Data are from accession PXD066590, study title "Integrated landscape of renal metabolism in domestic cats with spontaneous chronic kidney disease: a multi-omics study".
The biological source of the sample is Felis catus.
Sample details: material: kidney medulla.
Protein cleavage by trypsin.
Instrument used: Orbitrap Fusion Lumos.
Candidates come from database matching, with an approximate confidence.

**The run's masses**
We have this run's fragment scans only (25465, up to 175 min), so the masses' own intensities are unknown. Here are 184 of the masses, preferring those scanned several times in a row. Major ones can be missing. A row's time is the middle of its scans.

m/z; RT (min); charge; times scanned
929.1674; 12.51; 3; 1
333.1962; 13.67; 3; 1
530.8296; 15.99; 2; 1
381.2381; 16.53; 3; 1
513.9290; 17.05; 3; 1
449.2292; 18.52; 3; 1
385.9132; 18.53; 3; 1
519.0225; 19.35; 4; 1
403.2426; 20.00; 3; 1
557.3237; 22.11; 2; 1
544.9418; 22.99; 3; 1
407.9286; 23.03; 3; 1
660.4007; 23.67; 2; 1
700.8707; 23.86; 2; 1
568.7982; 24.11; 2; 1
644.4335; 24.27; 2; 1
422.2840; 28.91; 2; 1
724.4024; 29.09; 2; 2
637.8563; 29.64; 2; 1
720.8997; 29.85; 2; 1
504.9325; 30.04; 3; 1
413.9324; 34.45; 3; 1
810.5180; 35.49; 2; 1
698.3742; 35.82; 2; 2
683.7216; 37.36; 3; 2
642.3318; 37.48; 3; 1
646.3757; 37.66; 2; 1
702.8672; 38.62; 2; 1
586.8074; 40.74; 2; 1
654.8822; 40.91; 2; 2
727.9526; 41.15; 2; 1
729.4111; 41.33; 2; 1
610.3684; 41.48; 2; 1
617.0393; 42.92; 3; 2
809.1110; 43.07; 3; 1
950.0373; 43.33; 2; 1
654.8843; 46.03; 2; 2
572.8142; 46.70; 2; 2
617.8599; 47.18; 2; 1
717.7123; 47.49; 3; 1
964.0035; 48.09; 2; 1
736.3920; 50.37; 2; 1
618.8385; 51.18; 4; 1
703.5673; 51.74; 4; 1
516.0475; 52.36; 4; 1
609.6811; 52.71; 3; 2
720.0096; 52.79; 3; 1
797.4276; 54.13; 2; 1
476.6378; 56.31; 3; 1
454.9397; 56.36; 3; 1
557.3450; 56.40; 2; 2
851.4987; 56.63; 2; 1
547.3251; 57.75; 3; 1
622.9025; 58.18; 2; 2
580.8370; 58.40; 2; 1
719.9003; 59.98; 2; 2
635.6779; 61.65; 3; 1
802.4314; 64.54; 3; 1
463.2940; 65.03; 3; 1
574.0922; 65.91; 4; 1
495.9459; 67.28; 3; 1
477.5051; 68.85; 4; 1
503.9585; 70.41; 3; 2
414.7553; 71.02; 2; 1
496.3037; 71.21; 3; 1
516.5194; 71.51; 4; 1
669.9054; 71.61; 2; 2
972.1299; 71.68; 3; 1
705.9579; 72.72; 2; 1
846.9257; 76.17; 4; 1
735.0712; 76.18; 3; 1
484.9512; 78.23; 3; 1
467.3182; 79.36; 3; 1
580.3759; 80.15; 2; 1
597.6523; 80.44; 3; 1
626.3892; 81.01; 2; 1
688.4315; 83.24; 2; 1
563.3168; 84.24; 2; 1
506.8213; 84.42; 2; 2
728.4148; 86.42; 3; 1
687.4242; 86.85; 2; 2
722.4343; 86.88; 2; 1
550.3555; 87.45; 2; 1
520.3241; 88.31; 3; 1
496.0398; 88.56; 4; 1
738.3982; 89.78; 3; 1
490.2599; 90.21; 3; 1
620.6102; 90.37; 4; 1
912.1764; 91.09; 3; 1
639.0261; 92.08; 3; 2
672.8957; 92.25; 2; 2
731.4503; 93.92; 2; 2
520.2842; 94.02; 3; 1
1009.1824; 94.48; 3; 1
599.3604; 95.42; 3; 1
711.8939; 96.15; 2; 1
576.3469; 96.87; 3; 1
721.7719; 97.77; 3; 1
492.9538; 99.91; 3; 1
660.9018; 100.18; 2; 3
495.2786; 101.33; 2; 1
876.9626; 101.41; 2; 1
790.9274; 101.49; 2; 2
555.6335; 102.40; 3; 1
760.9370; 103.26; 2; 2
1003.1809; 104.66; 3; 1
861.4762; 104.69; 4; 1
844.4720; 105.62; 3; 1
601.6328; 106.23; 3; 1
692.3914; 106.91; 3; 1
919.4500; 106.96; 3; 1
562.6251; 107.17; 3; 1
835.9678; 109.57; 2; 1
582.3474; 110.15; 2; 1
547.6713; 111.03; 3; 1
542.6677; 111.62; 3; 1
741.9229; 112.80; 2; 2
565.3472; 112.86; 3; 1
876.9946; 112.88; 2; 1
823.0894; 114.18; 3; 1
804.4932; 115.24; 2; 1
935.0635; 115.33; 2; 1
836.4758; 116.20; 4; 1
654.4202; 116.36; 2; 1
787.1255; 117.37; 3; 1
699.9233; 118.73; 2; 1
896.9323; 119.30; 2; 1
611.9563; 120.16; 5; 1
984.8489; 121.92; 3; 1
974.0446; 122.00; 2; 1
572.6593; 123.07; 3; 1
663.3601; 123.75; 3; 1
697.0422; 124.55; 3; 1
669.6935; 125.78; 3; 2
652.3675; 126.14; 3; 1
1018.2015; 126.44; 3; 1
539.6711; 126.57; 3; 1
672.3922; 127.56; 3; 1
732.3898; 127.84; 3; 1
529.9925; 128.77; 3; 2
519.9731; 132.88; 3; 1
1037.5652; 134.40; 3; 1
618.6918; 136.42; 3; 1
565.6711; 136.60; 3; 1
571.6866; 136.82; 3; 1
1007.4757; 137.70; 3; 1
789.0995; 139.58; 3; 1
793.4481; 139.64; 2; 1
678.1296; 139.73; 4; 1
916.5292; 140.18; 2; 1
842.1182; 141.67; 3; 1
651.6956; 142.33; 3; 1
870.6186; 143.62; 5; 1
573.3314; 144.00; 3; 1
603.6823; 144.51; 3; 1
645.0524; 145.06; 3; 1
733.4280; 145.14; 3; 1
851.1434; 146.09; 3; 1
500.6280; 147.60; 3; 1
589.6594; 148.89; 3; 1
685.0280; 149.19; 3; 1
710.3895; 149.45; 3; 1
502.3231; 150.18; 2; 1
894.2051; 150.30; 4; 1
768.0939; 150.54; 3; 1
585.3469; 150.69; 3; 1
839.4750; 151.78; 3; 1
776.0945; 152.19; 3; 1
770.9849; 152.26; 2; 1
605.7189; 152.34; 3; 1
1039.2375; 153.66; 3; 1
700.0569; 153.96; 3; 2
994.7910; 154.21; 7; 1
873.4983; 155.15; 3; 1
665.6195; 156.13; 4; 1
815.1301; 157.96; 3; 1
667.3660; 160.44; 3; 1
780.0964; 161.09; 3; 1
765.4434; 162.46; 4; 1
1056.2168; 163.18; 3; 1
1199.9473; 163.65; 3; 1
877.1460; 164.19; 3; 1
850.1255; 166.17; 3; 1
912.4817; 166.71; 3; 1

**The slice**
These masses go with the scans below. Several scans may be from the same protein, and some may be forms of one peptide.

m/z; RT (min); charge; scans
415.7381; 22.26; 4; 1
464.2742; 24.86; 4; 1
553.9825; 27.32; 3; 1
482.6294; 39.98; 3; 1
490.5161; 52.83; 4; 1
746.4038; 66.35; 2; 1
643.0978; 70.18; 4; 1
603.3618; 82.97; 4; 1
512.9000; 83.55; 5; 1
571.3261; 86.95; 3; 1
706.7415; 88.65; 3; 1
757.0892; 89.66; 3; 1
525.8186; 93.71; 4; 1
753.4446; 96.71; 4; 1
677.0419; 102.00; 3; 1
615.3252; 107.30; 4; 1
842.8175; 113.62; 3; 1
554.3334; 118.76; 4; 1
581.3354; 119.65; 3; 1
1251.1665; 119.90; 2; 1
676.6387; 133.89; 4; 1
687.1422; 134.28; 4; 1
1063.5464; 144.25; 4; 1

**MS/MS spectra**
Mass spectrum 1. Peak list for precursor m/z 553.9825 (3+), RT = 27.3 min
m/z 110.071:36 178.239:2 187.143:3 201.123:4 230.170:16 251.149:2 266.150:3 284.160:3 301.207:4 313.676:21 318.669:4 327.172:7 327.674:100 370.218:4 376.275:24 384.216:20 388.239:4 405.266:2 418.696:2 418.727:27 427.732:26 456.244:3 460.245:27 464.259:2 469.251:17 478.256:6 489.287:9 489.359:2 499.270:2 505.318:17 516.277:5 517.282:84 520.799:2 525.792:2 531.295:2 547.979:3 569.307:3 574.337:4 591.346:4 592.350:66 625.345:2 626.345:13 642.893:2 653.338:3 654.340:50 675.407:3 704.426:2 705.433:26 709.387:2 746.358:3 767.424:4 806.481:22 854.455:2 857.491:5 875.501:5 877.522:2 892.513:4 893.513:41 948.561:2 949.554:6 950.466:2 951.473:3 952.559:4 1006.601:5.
Possible sequences:
#1 [+229.1629]-ASEHLSTLSEK[+229.1629] (confidence 99%)
Labelled peaks: 110.07 is immonium H, 201.12 is int(LS), 230.17 is tag ion, 251.15 is int(HL), 301.21 is b1, 318.67 is b4-H2O 2+, 327.67 is b4 2+, 376.28 is y1, 384.22 is b5 2+, 388.24 is b2, 418.73 is b6-H2O 2+, 427.73 is b6 2+, 469.25 is b7-H2O 2+, 478.26 is b7 2+, 489.29 is a3, 499.27 is b3-H2O, 505.32 is y2, 517.28 is b3, 525.79 is b8-H2O 2+, 547.98 is prec-H2O 3+, 569.31 is b9-H2O 2+, 574.34 is y3-H2O, 592.35 is y3, 626.35 is a4, 654.34 is b4, 705.43 is y4, 767.42 is b5, 806.48 is y5, 854.46 is b6, 875.50 is y6-H2O, 893.51 is y6, 1006.60 is y7

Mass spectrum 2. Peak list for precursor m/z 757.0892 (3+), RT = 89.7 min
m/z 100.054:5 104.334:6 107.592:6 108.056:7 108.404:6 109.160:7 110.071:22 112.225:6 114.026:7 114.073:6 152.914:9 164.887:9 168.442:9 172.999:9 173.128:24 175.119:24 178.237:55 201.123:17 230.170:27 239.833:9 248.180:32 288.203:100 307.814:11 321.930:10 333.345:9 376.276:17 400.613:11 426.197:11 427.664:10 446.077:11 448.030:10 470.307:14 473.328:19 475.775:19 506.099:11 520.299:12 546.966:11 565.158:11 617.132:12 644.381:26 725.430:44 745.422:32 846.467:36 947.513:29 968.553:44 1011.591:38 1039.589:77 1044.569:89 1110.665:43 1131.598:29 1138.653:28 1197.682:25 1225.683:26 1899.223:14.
Possible sequences:
#1 TVIRLPSGSGAVSPTTGSVVDIR (confidence 99%)
Labelled peaks: 173.13 is a2, 175.12 is y1, 201.12 is b2, 288.20 is y2, 470.31 is b4, 475.78 is b10-H2O 2+, 520.30 is b11 2+, 745.42 is y7, 846.47 is y8, 947.51 is y9, 968.55 is b10, 1011.59 is a11, 1039.59 is b11, 1044.57 is y10, 1110.67 is a12, 1131.60 is y11, 1138.65 is b12, 1225.68 is b13

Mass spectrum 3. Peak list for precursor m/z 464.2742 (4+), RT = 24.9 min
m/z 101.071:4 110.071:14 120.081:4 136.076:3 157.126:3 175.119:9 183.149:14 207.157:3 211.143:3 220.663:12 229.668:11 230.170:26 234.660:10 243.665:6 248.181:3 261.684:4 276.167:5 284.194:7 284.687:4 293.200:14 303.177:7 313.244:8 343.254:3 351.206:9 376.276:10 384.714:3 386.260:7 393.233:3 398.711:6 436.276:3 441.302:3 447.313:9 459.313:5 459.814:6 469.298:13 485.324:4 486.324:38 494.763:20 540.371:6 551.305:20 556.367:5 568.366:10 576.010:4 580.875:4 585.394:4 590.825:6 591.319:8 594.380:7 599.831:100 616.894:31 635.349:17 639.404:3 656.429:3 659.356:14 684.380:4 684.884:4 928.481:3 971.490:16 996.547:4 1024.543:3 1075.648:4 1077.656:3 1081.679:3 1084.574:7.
Possible sequences:
#1 QK[+229.1629]VAPLGTELREGAR (confidence 99%)
Labelled peaks: 101.07 is a1, 175.12 is y1, 183.15 is int(PL-CO), 211.14 is int(PL), 230.17 is tag ion, 234.66 is b2-H2O 2+, 243.67 is b2 2+, 284.19 is b3-H2O 2+, 284.69 is b3-NH3 2+, 293.20 is b3 2+, 303.18 is y3, 351.21 is y6 2+, 469.30 is b2-NH3, 486.32 is b2, 494.76 is y9 2+, 551.31 is y10 2+, 568.37 is b3-NH3, 576.01 is y14 3+, 585.39 is b3, 590.83 is y11-H2O 2+, 591.32 is y11-NH3 2+, 599.83 is y11 2+, 635.35 is y12 2+, 639.40 is b4-NH3, 656.43 is b4, 684.38 is y6-NH3, 684.88 is y13 2+, 971.49 is y9-NH3, 1084.57 is y10-NH3

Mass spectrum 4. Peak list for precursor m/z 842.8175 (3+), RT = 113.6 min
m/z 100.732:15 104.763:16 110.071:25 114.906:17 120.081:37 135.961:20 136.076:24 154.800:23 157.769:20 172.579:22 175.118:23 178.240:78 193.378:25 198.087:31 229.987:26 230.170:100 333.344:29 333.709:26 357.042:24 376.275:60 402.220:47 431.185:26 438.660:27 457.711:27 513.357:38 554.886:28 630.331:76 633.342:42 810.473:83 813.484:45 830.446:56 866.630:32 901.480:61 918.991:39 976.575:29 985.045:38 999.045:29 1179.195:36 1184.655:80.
Possible sequences:
#1 [+229.1629]-GDLDVTAPNLEGDLK[+229.1629]GPK[+229.1629] (confidence 90%)
Labelled peaks: 230.17 is tag ion, 376.28 is y1, 402.22 is b2, 630.33 is b4, 813.48 is y11 2+, 830.45 is b6, 901.48 is b7, 999.05 is b15 2+

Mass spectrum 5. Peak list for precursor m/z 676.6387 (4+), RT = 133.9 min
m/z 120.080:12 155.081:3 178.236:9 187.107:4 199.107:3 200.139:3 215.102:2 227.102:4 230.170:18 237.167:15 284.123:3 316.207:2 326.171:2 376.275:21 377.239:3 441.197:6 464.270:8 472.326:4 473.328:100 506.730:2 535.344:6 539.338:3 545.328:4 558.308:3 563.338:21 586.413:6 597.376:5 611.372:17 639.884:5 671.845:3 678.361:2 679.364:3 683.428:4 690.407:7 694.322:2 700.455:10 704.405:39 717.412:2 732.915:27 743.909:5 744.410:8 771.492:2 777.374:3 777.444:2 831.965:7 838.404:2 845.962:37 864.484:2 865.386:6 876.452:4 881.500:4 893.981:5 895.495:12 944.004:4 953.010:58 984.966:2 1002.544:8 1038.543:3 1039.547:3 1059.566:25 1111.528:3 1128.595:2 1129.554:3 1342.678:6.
Possible sequences:
#1 [+229.1629]-FSVPGFK[+229.1629]GEGPEVDVNLPK[+229.1629] (confidence 99%)
Labelled peaks: 120.08 is immonium F, 155.08 is int(PG), 187.11 is int(SV), 199.11 is int(PE-CO), 215.10 is int(VD), 227.10 is int(PE), 230.17 is tag ion, 237.17 is y2 2+, 284.12 is int(EGP), 326.17 is int(PEV), 376.28 is y1, 377.24 is b1, 441.20 is int(PEVD), 464.27 is b2, 473.33 is y2, 535.34 is a3, 545.33 is b3-H2O, 563.34 is b3, 586.41 is y3, 611.37 is b7 2+, 639.88 is b8 2+, 683.43 is y4-NH3, 700.46 is y4, 704.41 is b9 2+, 717.41 is b5, 732.92 is b10 2+, 845.96 is b12 2+, 864.48 is b6, 895.50 is b13 2+, 944.00 is b14-H2O 2+, 953.01 is b14 2+, 1002.54 is b15 2+, 1059.57 is b16 2+

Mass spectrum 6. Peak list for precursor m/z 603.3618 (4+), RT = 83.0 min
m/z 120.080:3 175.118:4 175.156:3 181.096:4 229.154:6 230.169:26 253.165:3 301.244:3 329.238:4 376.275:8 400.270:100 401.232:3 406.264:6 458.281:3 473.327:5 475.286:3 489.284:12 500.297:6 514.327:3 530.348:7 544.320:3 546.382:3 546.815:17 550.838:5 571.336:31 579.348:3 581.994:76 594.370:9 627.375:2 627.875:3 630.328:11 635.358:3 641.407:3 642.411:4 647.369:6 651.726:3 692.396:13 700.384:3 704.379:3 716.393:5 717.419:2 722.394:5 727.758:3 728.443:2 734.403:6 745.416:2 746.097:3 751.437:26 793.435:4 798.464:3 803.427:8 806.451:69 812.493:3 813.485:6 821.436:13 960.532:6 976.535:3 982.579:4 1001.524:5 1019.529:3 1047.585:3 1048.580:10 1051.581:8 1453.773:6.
Possible sequences:
#1 [+229.1629]-VEGDLK[+229.1629]GPEIDLRGPK[+229.1629] (confidence 99%)
Labelled peaks: 230.17 is tag ion, 301.24 is a1, 329.24 is b1, 376.28 is y1, 400.27 is y5 2+, 458.28 is b2, 473.33 is y2, 514.33 is y7 2+, 530.35 is y3, 550.84 is b6 2+, 579.35 is b7 2+, 594.37 is y12 3+, 627.38 is y9 2+, 627.88 is b8 2+, 630.33 is b4, 647.37 is y10-NH3 2+, 651.73 is y14 3+, 692.40 is b9 2+, 806.45 is b11 2+

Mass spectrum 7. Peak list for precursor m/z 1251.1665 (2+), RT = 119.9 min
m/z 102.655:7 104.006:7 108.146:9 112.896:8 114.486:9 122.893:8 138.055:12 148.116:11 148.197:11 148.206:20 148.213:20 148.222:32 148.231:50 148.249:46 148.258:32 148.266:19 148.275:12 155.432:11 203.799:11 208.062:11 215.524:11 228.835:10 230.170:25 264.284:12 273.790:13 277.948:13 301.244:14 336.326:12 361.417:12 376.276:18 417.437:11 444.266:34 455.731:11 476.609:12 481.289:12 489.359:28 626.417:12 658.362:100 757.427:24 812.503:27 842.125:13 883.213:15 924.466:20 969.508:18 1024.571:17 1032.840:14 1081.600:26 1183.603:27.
Possible sequences:
#1 [+229.1629]-VDVDVPDVDVHGPDWHLK[+229.1629] isolated at M+1 (confidence 99%)
Labelled peaks: 230.17 is tag ion, 301.24 is a1, 376.28 is y1, 444.27 is b2, 489.36 is y2, 626.42 is y3, 658.36 is b4, 757.43 is b5, 812.50 is y4, 969.51 is b7, 1024.57 is y6, 1081.60 is y7, 1183.60 is b9

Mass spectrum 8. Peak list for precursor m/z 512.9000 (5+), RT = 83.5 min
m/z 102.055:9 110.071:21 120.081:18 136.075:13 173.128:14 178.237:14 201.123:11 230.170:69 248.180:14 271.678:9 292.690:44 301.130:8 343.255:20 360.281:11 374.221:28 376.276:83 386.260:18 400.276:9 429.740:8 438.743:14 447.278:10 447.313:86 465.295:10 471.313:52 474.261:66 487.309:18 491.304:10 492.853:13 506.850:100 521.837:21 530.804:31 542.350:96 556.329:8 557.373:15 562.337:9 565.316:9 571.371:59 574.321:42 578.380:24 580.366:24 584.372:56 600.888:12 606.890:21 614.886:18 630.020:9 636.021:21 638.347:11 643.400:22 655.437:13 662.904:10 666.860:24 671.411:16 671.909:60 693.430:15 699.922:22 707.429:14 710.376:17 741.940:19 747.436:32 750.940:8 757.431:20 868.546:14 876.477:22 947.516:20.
Possible sequences:
#1 [+229.1629]-LQALK[+229.1629]ESGGASLAEYHAK[+229.1629] (confidence 99%)
Labelled peaks: 102.06 is immonium E, 110.07 is immonium H, 136.08 is immonium Y, 173.13 is int(SL-CO), 201.12 is int(SL), 230.17 is tag ion, 292.69 is y3 2+, 301.13 is int(YH), 343.26 is b1, 374.22 is y4 2+, 376.28 is y1, 429.74 is y5-H2O 2+, 438.74 is y5 2+, 447.31 is y2, 471.31 is b2, 474.26 is y6 2+, 487.31 is int(K[+229.1629]E), 506.85 is b5 2+, 530.80 is y7 2+, 542.35 is b3, 565.32 is y8-H2O 2+, 571.37 is b6 2+, 574.32 is y8 2+, 584.37 is y3, 614.89 is b7 2+, 636.02 is y14 3+, 638.35 is y10 2+, 643.40 is b8 2+, 655.44 is b4, 662.90 is b9-H2O 2+, 666.86 is y11 2+, 671.91 is b9 2+, 707.43 is b10 2+, 710.38 is y12 2+, 741.94 is b11-H2O 2+, 747.44 is y4, 750.94 is b11 2+, 876.48 is y5, 947.52 is y6

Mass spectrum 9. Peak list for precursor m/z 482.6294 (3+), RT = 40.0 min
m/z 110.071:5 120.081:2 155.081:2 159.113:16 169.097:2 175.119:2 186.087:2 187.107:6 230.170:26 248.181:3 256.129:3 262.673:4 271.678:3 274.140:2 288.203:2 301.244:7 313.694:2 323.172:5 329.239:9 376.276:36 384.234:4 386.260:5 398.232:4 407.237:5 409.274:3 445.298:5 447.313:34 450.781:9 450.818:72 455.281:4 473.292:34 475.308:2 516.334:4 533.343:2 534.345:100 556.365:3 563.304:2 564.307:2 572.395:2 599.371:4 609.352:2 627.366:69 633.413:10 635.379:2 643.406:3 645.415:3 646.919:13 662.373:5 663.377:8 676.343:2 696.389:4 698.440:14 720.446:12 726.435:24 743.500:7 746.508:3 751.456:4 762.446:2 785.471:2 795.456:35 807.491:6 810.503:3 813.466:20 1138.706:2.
Possible sequences:
#1 [+229.1629]-VGSPGVSVSAK[+229.1629] (confidence 99%)
Labelled peaks: 155.08 is int(PG), 159.11 is int(VS-CO), 169.10 is int(VS-H2O), 187.11 is int(VS), 230.17 is tag ion, 256.13 is int(SVS-H2O), 274.14 is int(SVS), 301.24 is a1, 329.24 is b1, 376.28 is y1, 386.26 is b2, 445.30 is a3, 447.31 is y2, 455.28 is b3-H2O, 473.29 is b3, 516.33 is y3-H2O, 534.35 is y3, 599.37 is a5, 609.35 is b5-H2O, 627.37 is b5, 633.41 is y4, 698.44 is a6, 720.45 is y5, 726.44 is b6, 785.47 is a7, 795.46 is b7-H2O, 813.47 is b7

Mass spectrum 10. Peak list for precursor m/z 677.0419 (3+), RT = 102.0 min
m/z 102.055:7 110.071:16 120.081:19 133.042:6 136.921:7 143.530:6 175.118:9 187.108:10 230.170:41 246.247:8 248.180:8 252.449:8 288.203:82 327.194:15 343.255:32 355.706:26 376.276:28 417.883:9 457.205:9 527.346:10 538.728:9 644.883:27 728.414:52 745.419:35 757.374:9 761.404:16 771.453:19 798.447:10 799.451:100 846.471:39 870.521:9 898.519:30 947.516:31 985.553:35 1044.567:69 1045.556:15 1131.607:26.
Relative to scan 2, the neutral mass is about 240.14 Da lighter. Shared peaks include scan 2's y1, y2, y7, y8, y9, y10 and y11. Moved by the same mass: scan 2's b10 to 728.41 (b6 here), b11 to 799.45 (b7 here), b12 to 898.52 (b8 here), b13 to 985.55 (b9 here).
Possible sequences:
#1 [+229.1629]-LPSGSGAVSPTTGSVVDIR (confidence 99%)
Labelled peaks: 175.12 is y1, 187.11 is int(VS), 230.17 is tag ion, 288.20 is y2, 343.26 is b1, 457.21 is int(PSGSGA), 728.41 is b6, 745.42 is y7, 771.45 is a7, 799.45 is b7, 846.47 is y8, 870.52 is a8, 898.52 is b8, 947.52 is y9, 985.55 is b9, 1044.57 is y10, 1131.61 is y11

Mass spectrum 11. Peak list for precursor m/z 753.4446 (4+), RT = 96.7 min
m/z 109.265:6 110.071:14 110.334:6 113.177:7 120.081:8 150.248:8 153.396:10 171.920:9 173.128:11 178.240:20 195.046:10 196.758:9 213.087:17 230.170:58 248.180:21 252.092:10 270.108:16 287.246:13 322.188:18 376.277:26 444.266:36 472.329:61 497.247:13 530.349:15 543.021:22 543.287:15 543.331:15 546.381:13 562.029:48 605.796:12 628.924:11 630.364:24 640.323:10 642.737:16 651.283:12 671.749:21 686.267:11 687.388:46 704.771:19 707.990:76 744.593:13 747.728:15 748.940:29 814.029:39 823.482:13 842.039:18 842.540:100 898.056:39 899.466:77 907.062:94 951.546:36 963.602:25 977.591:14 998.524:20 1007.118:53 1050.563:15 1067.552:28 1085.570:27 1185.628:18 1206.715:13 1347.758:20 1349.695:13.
Possible sequences:
#1 [+229.1629]-VDVSGPDVSIEGPDGK[+229.1629]LK[+229.1629]GPK[+229.1629] (confidence 99%)
Labelled peaks: 213.09 is int(PD), 230.17 is tag ion, 270.11 is int(GPD), 376.28 is y1, 444.27 is b2, 472.33 is y7 3+, 530.35 is y3, 543.02 is y9 3+, 543.33 is b3, 562.03 is y10 3+, 630.36 is b4, 642.74 is y12 3+, 671.75 is y13 3+, 687.39 is b5, 704.77 is y14 3+, 707.99 is y7 2+, 748.94 is prec-H2O 4+, 814.03 is y9 2+, 823.48 is y18 3+, 842.54 is y10 2+, 898.06 is y11-H2O 2+, 899.47 is b7, 907.06 is y11 2+, 963.60 is y12 2+, 1007.12 is y13 2+, 1067.55 is b9-H2O, 1085.57 is b9

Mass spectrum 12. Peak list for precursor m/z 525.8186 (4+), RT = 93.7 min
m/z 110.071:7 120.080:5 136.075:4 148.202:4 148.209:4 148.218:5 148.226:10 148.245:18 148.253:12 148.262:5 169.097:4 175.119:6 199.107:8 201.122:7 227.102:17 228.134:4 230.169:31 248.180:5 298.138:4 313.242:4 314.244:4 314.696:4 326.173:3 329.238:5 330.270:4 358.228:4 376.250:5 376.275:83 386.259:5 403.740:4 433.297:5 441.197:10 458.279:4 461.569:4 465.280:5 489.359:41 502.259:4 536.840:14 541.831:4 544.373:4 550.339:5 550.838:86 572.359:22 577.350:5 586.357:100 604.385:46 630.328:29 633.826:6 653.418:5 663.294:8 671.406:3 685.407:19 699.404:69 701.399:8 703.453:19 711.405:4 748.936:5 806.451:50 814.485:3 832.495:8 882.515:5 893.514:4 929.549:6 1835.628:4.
Possible sequences:
#1 [+229.1629]-VEGDLK[+229.1629]APEVDIK[+229.1629] (confidence 99%)
Labelled peaks: 169.10 is int(AP), 199.11 is int(PE-CO), 227.10 is int(PE), 230.17 is tag ion, 298.14 is int(APE), 326.17 is int(PEV), 329.24 is b1, 376.28 is y1, 441.20 is int(PEVD), 458.28 is b2, 465.28 is y6 2+, 489.36 is y2, 541.83 is b6-H2O 2+, 550.84 is b6 2+, 577.35 is b7-H2O 2+, 586.36 is b7 2+, 604.39 is y3, 630.33 is b4, 699.40 is b9 2+, 703.45 is y4, 748.94 is b10 2+, 806.45 is b11 2+, 814.49 is y5-H2O, 832.50 is y5, 929.55 is y6

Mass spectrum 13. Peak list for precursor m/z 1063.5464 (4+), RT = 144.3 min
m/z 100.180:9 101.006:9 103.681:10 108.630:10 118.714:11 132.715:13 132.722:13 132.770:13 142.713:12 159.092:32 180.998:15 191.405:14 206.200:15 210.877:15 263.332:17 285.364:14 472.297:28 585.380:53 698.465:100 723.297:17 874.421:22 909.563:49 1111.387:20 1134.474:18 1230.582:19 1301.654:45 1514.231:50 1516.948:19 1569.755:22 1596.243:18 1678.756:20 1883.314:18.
Possible sequences:
#1 [+229.1629]-ELLLPNWQGSGSHGLTIAQRDDGVFVQEVMQNSPAAR isolated at M+1 (confidence 60%)
#2 other (confidence 40%)
Labelled peaks: 159.09 is immonium W, 472.30 is b2, 585.38 is b3, 698.47 is b4, 874.42 is y8, 909.56 is b6, 1230.58 is y11, 1301.65 is y24 2+, 1514.23 is y29 2+, 1569.76 is y30-NH3 2+

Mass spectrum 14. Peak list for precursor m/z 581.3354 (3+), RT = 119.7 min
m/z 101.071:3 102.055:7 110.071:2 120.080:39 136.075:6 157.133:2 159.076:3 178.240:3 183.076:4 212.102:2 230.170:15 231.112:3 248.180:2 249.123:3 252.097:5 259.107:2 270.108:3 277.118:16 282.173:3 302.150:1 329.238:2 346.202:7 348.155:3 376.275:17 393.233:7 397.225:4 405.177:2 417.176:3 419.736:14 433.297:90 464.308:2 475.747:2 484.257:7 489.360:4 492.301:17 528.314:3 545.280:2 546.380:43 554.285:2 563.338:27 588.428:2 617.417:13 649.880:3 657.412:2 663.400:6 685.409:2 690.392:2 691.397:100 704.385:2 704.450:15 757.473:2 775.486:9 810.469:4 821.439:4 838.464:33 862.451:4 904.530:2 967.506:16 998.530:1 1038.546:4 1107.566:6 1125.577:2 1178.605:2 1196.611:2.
Possible sequences:
#1 [+229.1629]-YVAQFEASALGK[+229.1629] (confidence 99%)
Labelled peaks: 101.07 is immonium Q, 102.06 is immonium E, 120.08 is immonium F, 136.08 is immonium Y, 159.08 is int(AS), 230.17 is tag ion, 249.12 is int(FE-CO), 259.11 is int(FE-H2O), 277.12 is int(FE), 348.16 is int(FEA), 376.28 is y1, 393.23 is b1, 405.18 is int(QFE), 433.30 is y2, 464.31 is a2, 492.30 is b2, 546.38 is y3, 563.34 is b3, 617.42 is y4, 663.40 is a4, 691.40 is b4, 704.45 is y5, 757.47 is y6-H2O, 775.49 is y6, 810.47 is a5, 821.44 is b5-NH3, 838.46 is b5, 904.53 is y7, 967.51 is b6, 1038.55 is b7, 1107.57 is b8-H2O, 1125.58 is b8, 1178.61 is b9-H2O, 1196.61 is b9

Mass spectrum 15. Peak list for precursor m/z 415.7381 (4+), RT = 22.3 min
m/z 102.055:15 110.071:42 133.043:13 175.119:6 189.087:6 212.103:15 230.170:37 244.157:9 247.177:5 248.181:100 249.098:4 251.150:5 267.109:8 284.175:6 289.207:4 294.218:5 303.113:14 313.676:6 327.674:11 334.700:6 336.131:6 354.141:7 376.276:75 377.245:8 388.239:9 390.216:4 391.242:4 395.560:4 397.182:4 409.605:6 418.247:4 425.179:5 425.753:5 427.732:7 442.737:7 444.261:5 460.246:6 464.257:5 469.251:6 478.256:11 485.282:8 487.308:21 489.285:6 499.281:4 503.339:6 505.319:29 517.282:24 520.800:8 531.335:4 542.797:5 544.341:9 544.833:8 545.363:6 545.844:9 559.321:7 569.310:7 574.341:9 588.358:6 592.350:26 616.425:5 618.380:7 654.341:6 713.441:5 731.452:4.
The same neutral mass as scan 1, at another charge, but 5 min earlier. Recurring here: scan 1's b3, b4, b4 2+, b6 2+, b7 2+, y1, y2 and y3.
Possible sequences:
#1 [+229.1629]-ASEHLSTLSEK[+229.1629] (confidence 99%)
Labelled peaks: 102.06 is immonium E, 110.07 is immonium H, 189.09 is int(ST), 230.17 is tag ion, 244.16 is y2-H2O 2+, 249.10 is int(EH-H2O), 251.15 is int(HL), 267.11 is int(EH), 327.67 is b4 2+, 336.13 is int(SEH-H2O), 354.14 is int(SEH), 376.28 is y1, 388.24 is b2, 427.73 is b6 2+, 469.25 is b7-H2O 2+, 478.26 is b7 2+, 487.31 is y2-H2O, 489.29 is a3, 505.32 is y2, 517.28 is b3, 569.31 is b9-H2O 2+, 574.34 is y3-H2O, 592.35 is y3, 654.34 is b4

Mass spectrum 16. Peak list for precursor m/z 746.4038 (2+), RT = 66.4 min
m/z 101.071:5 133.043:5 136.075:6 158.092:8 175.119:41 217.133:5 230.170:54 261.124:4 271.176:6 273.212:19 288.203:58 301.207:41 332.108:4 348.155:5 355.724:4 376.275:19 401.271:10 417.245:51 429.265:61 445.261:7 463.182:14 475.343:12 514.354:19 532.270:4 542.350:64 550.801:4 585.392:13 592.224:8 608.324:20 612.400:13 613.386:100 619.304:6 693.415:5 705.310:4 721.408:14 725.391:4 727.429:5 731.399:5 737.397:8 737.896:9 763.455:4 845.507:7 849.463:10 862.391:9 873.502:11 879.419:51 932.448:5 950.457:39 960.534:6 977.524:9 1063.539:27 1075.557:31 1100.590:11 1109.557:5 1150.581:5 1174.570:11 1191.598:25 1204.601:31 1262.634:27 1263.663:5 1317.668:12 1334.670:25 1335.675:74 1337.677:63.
Possible sequences:
#1 [+229.1629]-AQLAPYSDELR (confidence 99%)
Labelled peaks: 101.07 is immonium Q, 136.08 is immonium Y, 158.09 is y1-NH3, 175.12 is y1, 230.17 is tag ion, 261.12 is int(PY), 271.18 is y2-NH3, 273.21 is a1, 288.20 is y2, 301.21 is b1, 332.11 is int(SDE), 348.16 is int(PYS), 401.27 is a2, 417.25 is y3, 429.27 is b2, 463.18 is int(PYSD), 514.35 is a3, 532.27 is y4, 542.35 is b3, 585.39 is a4, 592.22 is int(PYSDE), 613.39 is b4, 619.30 is y5, 693.42 is b5-NH3, 705.31 is int(PYSDEL), 737.40 is prec-H2O 2+, 737.90 is prec-NH3 2+, 845.51 is a6, 862.39 is y7-NH3, 873.50 is b6, 879.42 is y7, 932.45 is y8-H2O, 950.46 is y8, 960.53 is b7, 1063.54 is y9, 1075.56 is b8, 1174.57 is y10-NH3, 1191.60 is y10, 1204.60 is b9

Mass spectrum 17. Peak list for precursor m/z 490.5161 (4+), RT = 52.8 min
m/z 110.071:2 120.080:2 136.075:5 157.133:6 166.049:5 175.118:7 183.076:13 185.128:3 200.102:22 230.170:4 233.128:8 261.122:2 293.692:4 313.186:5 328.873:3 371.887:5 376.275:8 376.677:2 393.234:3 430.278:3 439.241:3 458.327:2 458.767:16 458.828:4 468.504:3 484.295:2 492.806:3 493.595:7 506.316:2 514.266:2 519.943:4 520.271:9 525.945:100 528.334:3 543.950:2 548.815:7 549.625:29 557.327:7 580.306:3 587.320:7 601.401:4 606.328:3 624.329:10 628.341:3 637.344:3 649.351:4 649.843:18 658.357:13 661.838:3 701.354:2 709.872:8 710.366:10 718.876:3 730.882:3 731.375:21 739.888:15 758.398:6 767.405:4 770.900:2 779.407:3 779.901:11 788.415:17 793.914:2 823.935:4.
Possible sequences:
#1 AQLAPYSDELRERLAAR (confidence 99%)
Labelled peaks: 136.08 is immonium Y, 157.13 is int(LA-CO), 175.12 is y1, 183.08 is b2-NH3, 185.13 is int(LA), 200.10 is b2, 233.13 is int(PY-CO), 261.12 is int(PY), 293.69 is y5 2+, 313.19 is b3, 328.87 is y8 3+, 371.89 is y9 3+, 430.28 is y4, 439.24 is y11 3+, 484.30 is y8-NH3 2+, 492.81 is y8 2+, 493.60 is y12 3+, 525.95 is y13 3+, 548.82 is y9-NH3 2+, 549.63 is y14 3+, 557.33 is y9 2+, 587.32 is y15 3+, 606.33 is y10-NH3 2+, 649.35 is y11-H2O 2+, 649.84 is y11-NH3 2+, 658.36 is y11 2+, 730.88 is y12-H2O 2+, 731.38 is b7, 739.89 is y12 2+, 779.41 is y13-H2O 2+, 779.90 is y13-NH3 2+, 788.42 is y13 2+, 823.94 is y14 2+

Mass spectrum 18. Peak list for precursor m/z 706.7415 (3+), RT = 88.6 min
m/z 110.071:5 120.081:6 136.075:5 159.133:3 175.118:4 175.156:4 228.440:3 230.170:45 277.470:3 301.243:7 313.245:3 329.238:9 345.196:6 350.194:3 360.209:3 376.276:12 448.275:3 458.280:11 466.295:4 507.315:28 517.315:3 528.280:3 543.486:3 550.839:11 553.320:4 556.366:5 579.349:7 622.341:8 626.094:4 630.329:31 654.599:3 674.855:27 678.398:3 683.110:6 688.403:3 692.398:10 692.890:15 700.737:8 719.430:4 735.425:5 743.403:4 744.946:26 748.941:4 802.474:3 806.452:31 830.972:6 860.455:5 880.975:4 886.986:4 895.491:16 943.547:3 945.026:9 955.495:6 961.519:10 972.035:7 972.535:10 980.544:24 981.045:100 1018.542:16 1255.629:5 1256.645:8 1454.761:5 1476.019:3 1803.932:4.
Possible sequences:
#1 [+229.1629]-VEGDLK[+229.1629]GPEIDMK[+229.1629] (confidence 99%)
Labelled peaks: 230.17 is tag ion, 301.24 is a1, 329.24 is b1, 376.28 is y1, 458.28 is b2, 507.32 is y2, 550.84 is b6 2+, 579.35 is b7 2+, 622.34 is y3, 630.33 is b4, 688.40 is y8 2+, 692.40 is b9 2+, 700.74 is prec-H2O 3+, 735.43 is y4, 744.95 is y9 2+, 748.94 is b10 2+, 806.45 is b11 2+, 830.97 is y11 2+, 886.99 is y12-NH3 2+, 895.49 is y12 2+, 961.52 is y6, 1018.54 is y7

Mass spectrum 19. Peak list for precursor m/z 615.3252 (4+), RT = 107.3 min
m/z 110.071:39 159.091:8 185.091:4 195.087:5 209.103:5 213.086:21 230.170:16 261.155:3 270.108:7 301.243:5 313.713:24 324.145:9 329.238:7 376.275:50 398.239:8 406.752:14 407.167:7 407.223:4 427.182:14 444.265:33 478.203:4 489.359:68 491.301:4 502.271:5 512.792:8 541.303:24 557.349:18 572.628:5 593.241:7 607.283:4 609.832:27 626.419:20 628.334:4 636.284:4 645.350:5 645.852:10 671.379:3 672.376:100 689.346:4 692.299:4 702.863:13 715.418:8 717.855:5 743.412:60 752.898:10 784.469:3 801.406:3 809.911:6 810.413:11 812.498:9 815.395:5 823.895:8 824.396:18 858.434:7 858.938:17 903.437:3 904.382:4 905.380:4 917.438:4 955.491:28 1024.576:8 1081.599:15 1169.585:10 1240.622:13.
Possible sequences:
#1 [+229.1629]-VDIDAPDVDAHGPDWHLK[+229.1629] (confidence 99%)
Labelled peaks: 110.07 is immonium H, 159.09 is immonium W, 185.09 is int(PD-CO), 195.09 is int(HG), 209.10 is int(AH), 213.09 is int(PD), 230.17 is tag ion, 270.11 is int(GPD), 301.24 is a1, 313.71 is y3 2+, 324.15 is int(WH), 329.24 is b1, 376.28 is y1, 398.24 is y4-NH3 2+, 406.75 is y4 2+, 407.17 is int(HGPD), 427.18 is int(PDVD), 444.27 is b2, 489.36 is y2, 512.79 is y6 2+, 541.30 is y7 2+, 557.35 is b3, 572.63 is y13 3+, 609.83 is y8 2+, 626.42 is y3, 645.35 is y9 2+, 672.38 is b4, 689.35 is b11 2+, 702.86 is y10 2+, 715.42 is a5, 717.86 is b12 2+, 743.41 is b5, 809.91 is y12 2+, 810.41 is y12 2+ isotope, 812.50 is y4, 823.90 is b14 2+, 858.43 is y13 2+, 955.49 is b7, 1024.58 is y6, 1081.60 is y7, 1169.59 is b9, 1240.62 is b10

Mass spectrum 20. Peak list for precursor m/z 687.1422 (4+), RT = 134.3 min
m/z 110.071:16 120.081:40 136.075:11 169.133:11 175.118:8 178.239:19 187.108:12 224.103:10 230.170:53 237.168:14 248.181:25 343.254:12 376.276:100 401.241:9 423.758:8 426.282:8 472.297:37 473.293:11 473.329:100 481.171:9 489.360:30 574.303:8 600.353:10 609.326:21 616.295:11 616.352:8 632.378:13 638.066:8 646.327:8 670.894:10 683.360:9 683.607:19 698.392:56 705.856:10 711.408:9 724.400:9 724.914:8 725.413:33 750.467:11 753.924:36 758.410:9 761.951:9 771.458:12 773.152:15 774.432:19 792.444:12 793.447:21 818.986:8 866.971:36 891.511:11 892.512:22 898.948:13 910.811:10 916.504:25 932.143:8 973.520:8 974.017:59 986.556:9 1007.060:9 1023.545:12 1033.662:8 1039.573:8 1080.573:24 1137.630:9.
Possible sequences:
#1 [+229.1629]-FTMPSLK[+229.1629]GEGPEVDVNLPK[+229.1629] (confidence 98%)
Labelled peaks: 120.08 is immonium F, 230.17 is tag ion, 237.17 is y2 2+, 376.28 is y1, 473.33 is y2, 609.33 is b3, 632.38 is b7 2+, 725.41 is b9 2+, 753.92 is b10 2+, 793.45 is b11-H2O 2+, 866.97 is b12 2+, 916.50 is b13 2+, 974.02 is b14 2+, 1023.55 is b15 2+, 1080.57 is b16 2+

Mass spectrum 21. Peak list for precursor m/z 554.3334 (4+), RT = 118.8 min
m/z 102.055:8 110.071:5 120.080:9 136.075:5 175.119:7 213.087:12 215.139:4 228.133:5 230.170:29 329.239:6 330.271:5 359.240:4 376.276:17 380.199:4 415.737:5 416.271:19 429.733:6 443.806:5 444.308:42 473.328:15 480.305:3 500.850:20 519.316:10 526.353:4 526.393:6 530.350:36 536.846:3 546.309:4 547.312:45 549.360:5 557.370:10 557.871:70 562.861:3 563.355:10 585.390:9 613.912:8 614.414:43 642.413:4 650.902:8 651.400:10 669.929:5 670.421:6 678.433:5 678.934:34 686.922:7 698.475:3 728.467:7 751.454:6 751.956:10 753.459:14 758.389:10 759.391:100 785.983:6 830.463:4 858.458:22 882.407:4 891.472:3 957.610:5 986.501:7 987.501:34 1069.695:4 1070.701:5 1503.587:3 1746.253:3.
Possible sequences:
#1 [+229.1629]-VSMPDVELNLK[+229.1629]GPK[+229.1629] (confidence 99%)
Labelled peaks: 102.06 is immonium E, 213.09 is int(PD), 228.13 is int(LN), 230.17 is tag ion, 329.24 is b1, 376.28 is y1, 416.27 is b2, 444.31 is y4 2+, 473.33 is y2, 500.85 is y5 2+, 519.32 is a3, 530.35 is y3, 547.31 is b3, 549.36 is y6-NH3 2+, 557.87 is y6 2+, 585.39 is int(NLK[+229.1629]), 614.41 is y7 2+, 642.41 is int(NLK[+229.1629]G), 669.93 is y8-H2O 2+, 670.42 is y8-NH3 2+, 678.93 is y8 2+, 698.48 is int(LNLK[+229.1629]), 728.47 is y9 2+, 759.39 is b5, 785.98 is y10 2+, 830.46 is a6, 858.46 is b6, 987.50 is b7

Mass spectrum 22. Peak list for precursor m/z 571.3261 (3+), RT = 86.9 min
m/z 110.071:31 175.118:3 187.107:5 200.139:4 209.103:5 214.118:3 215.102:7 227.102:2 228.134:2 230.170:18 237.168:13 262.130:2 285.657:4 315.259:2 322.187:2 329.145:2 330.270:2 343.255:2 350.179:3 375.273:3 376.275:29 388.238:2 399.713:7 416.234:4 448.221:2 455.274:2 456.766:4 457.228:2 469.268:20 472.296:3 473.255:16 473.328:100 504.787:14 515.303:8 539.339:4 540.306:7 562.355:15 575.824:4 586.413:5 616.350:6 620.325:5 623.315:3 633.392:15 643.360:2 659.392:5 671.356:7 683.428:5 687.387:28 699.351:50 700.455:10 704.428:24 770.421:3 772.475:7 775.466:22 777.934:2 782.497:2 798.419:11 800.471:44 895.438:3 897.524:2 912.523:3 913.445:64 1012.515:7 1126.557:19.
Compared with scan 5, this peptide measures about 991.57 Da lighter. The peaks in common include scan 5's y1, y2, y2 2+, y3 and y4.
Possible sequences:
#1 [+229.1629]-GEGPEVDVNLPK[+229.1629] (confidence 99%)
Labelled peaks: 187.11 is int(VD-CO), 200.14 is int(NL-CO), 214.12 is int(VN), 215.10 is int(VD), 227.10 is int(PE), 228.13 is int(NL), 230.17 is tag ion, 237.17 is y2 2+, 329.15 is int(DVN), 376.28 is y1, 388.24 is a2, 416.23 is b2, 473.26 is b3, 473.33 is y2, 586.41 is y3, 671.36 is a5, 683.43 is y4-NH3, 699.35 is b5, 700.46 is y4, 770.42 is a6, 782.50 is y5-NH3, 798.42 is b6, 895.44 is b7-H2O, 897.52 is y6-NH3, 913.45 is b7, 1012.52 is b8, 1126.56 is b9
Probably mixed in: [+229.1629]-LGDTALHAAAWK[+229.1629]/3 at m/z 571.33, with 515.30 is b3, 562.36 is y2, 616.35 is b4, 633.39 is y3, 687.39 is b5, 704.43 is y4, 775.47 is y5, 800.47 is b6, 912.52 is y6

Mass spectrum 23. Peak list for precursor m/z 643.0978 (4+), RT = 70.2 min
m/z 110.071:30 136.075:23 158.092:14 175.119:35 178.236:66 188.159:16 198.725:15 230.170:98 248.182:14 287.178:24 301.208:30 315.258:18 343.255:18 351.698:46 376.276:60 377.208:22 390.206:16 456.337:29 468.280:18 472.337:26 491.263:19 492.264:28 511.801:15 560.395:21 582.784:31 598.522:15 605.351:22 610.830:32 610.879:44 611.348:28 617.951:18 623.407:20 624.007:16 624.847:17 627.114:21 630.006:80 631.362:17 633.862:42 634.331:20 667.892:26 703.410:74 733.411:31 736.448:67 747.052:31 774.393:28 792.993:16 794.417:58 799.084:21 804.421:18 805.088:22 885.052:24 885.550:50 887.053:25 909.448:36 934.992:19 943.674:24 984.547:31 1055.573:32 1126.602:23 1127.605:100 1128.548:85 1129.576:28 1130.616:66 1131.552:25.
Possible sequences:
#1 [+229.1629]-THVDALRAQLAPYSDELRER (confidence 99%)
Labelled peaks: 110.07 is immonium H, 136.08 is immonium Y, 158.09 is y1-NH3, 175.12 is y1, 230.17 is tag ion, 287.18 is y4 2+, 351.70 is y5 2+, 377.21 is b5 2+, 468.28 is b2, 511.80 is b7 2+, 582.78 is y9 2+, 611.35 is b9 2+, 630.01 is y16 3+, 667.89 is b10 2+, 703.41 is b11 2+, 747.05 is y19 3+, 774.39 is y13 2+, 799.08 is b19 3+

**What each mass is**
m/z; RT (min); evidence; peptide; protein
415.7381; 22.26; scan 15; [+229.1629]-ASEHLSTLSEK[+229.1629]; APOA1
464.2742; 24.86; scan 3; QK[+229.1629]VAPLGTELREGAR; APOA1
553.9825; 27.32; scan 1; [+229.1629]-ASEHLSTLSEK[+229.1629]; APOA1
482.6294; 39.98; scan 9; [+229.1629]-VGSPGVSVSAK[+229.1629]; AHNAK
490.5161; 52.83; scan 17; AQLAPYSDELRERLAAR; APOA1
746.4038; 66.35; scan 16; [+229.1629]-AQLAPYSDELR; APOA1
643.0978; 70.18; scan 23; [+229.1629]-THVDALRAQLAPYSDELRER; APOA1
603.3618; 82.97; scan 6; [+229.1629]-VEGDLK[+229.1629]GPEIDLRGPK[+229.1629]; AHNAK
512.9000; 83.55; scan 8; [+229.1629]-LQALK[+229.1629]ESGGASLAEYHAK[+229.1629]; APOA1
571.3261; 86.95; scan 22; [+229.1629]-GEGPEVDVNLPK[+229.1629]; AHNAK
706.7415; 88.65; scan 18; [+229.1629]-VEGDLK[+229.1629]GPEIDMK[+229.1629]; AHNAK
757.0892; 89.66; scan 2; TVIRLPSGSGAVSPTTGSVVDIR; AHNAK
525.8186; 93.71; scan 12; [+229.1629]-VEGDLK[+229.1629]APEVDIK[+229.1629]; AHNAK
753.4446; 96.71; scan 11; [+229.1629]-VDVSGPDVSIEGPDGK[+229.1629]LK[+229.1629]GPK[+229.1629]; AHNAK
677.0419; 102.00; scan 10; [+229.1629]-LPSGSGAVSPTTGSVVDIR; AHNAK
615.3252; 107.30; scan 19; [+229.1629]-VDIDAPDVDAHGPDWHLK[+229.1629]; AHNAK
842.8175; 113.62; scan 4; [+229.1629]-GDLDVTAPNLEGDLK[+229.1629]GPK[+229.1629]; AHNAK
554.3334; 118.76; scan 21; [+229.1629]-VSMPDVELNLK[+229.1629]GPK[+229.1629]; AHNAK
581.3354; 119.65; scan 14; [+229.1629]-YVAQFEASALGK[+229.1629]; APOA1
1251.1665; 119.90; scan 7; [+229.1629]-VDVDVPDVDVHGPDWHLK[+229.1629] isolated at M+1; AHNAK
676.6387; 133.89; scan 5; [+229.1629]-FSVPGFK[+229.1629]GEGPEVDVNLPK[+229.1629]; AHNAK
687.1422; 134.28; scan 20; [+229.1629]-FTMPSLK[+229.1629]GEGPEVDVNLPK[+229.1629]; AHNAK
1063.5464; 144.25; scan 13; [+229.1629]-ELLLPNWQGSGSHGLTIAQRDDGVFVQEVMQNSPAAR isolated at M+1 (uncertain); AHNAK, if the peptide is right

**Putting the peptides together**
- Scans 1, 3, 8, 14, 15, 16, 17 and 23: 7 peptides of Apolipoprotein A-I (APOA1, A0ABI7YH13). These scans cover residues 102-113, 190-204 and 227-279 of its 316 residues.
- Scans 2, 4, 5, 6, 7, 9, 10, 11, 12, 18, 19, 20, 21 and 22: 14 peptides of PDZ domain-containing protein (AHNAK, A0ABI8ARC1). These scans cover residues 205-227, 255-265, 783-803, 857-874, 1004-1022, 1260-1278, 1602-1614, 2847-2859, 2863-2880, 3402-3415, 3418-3435 and 3555-3570 of its 5751 residues. Scan 13 may belong here too.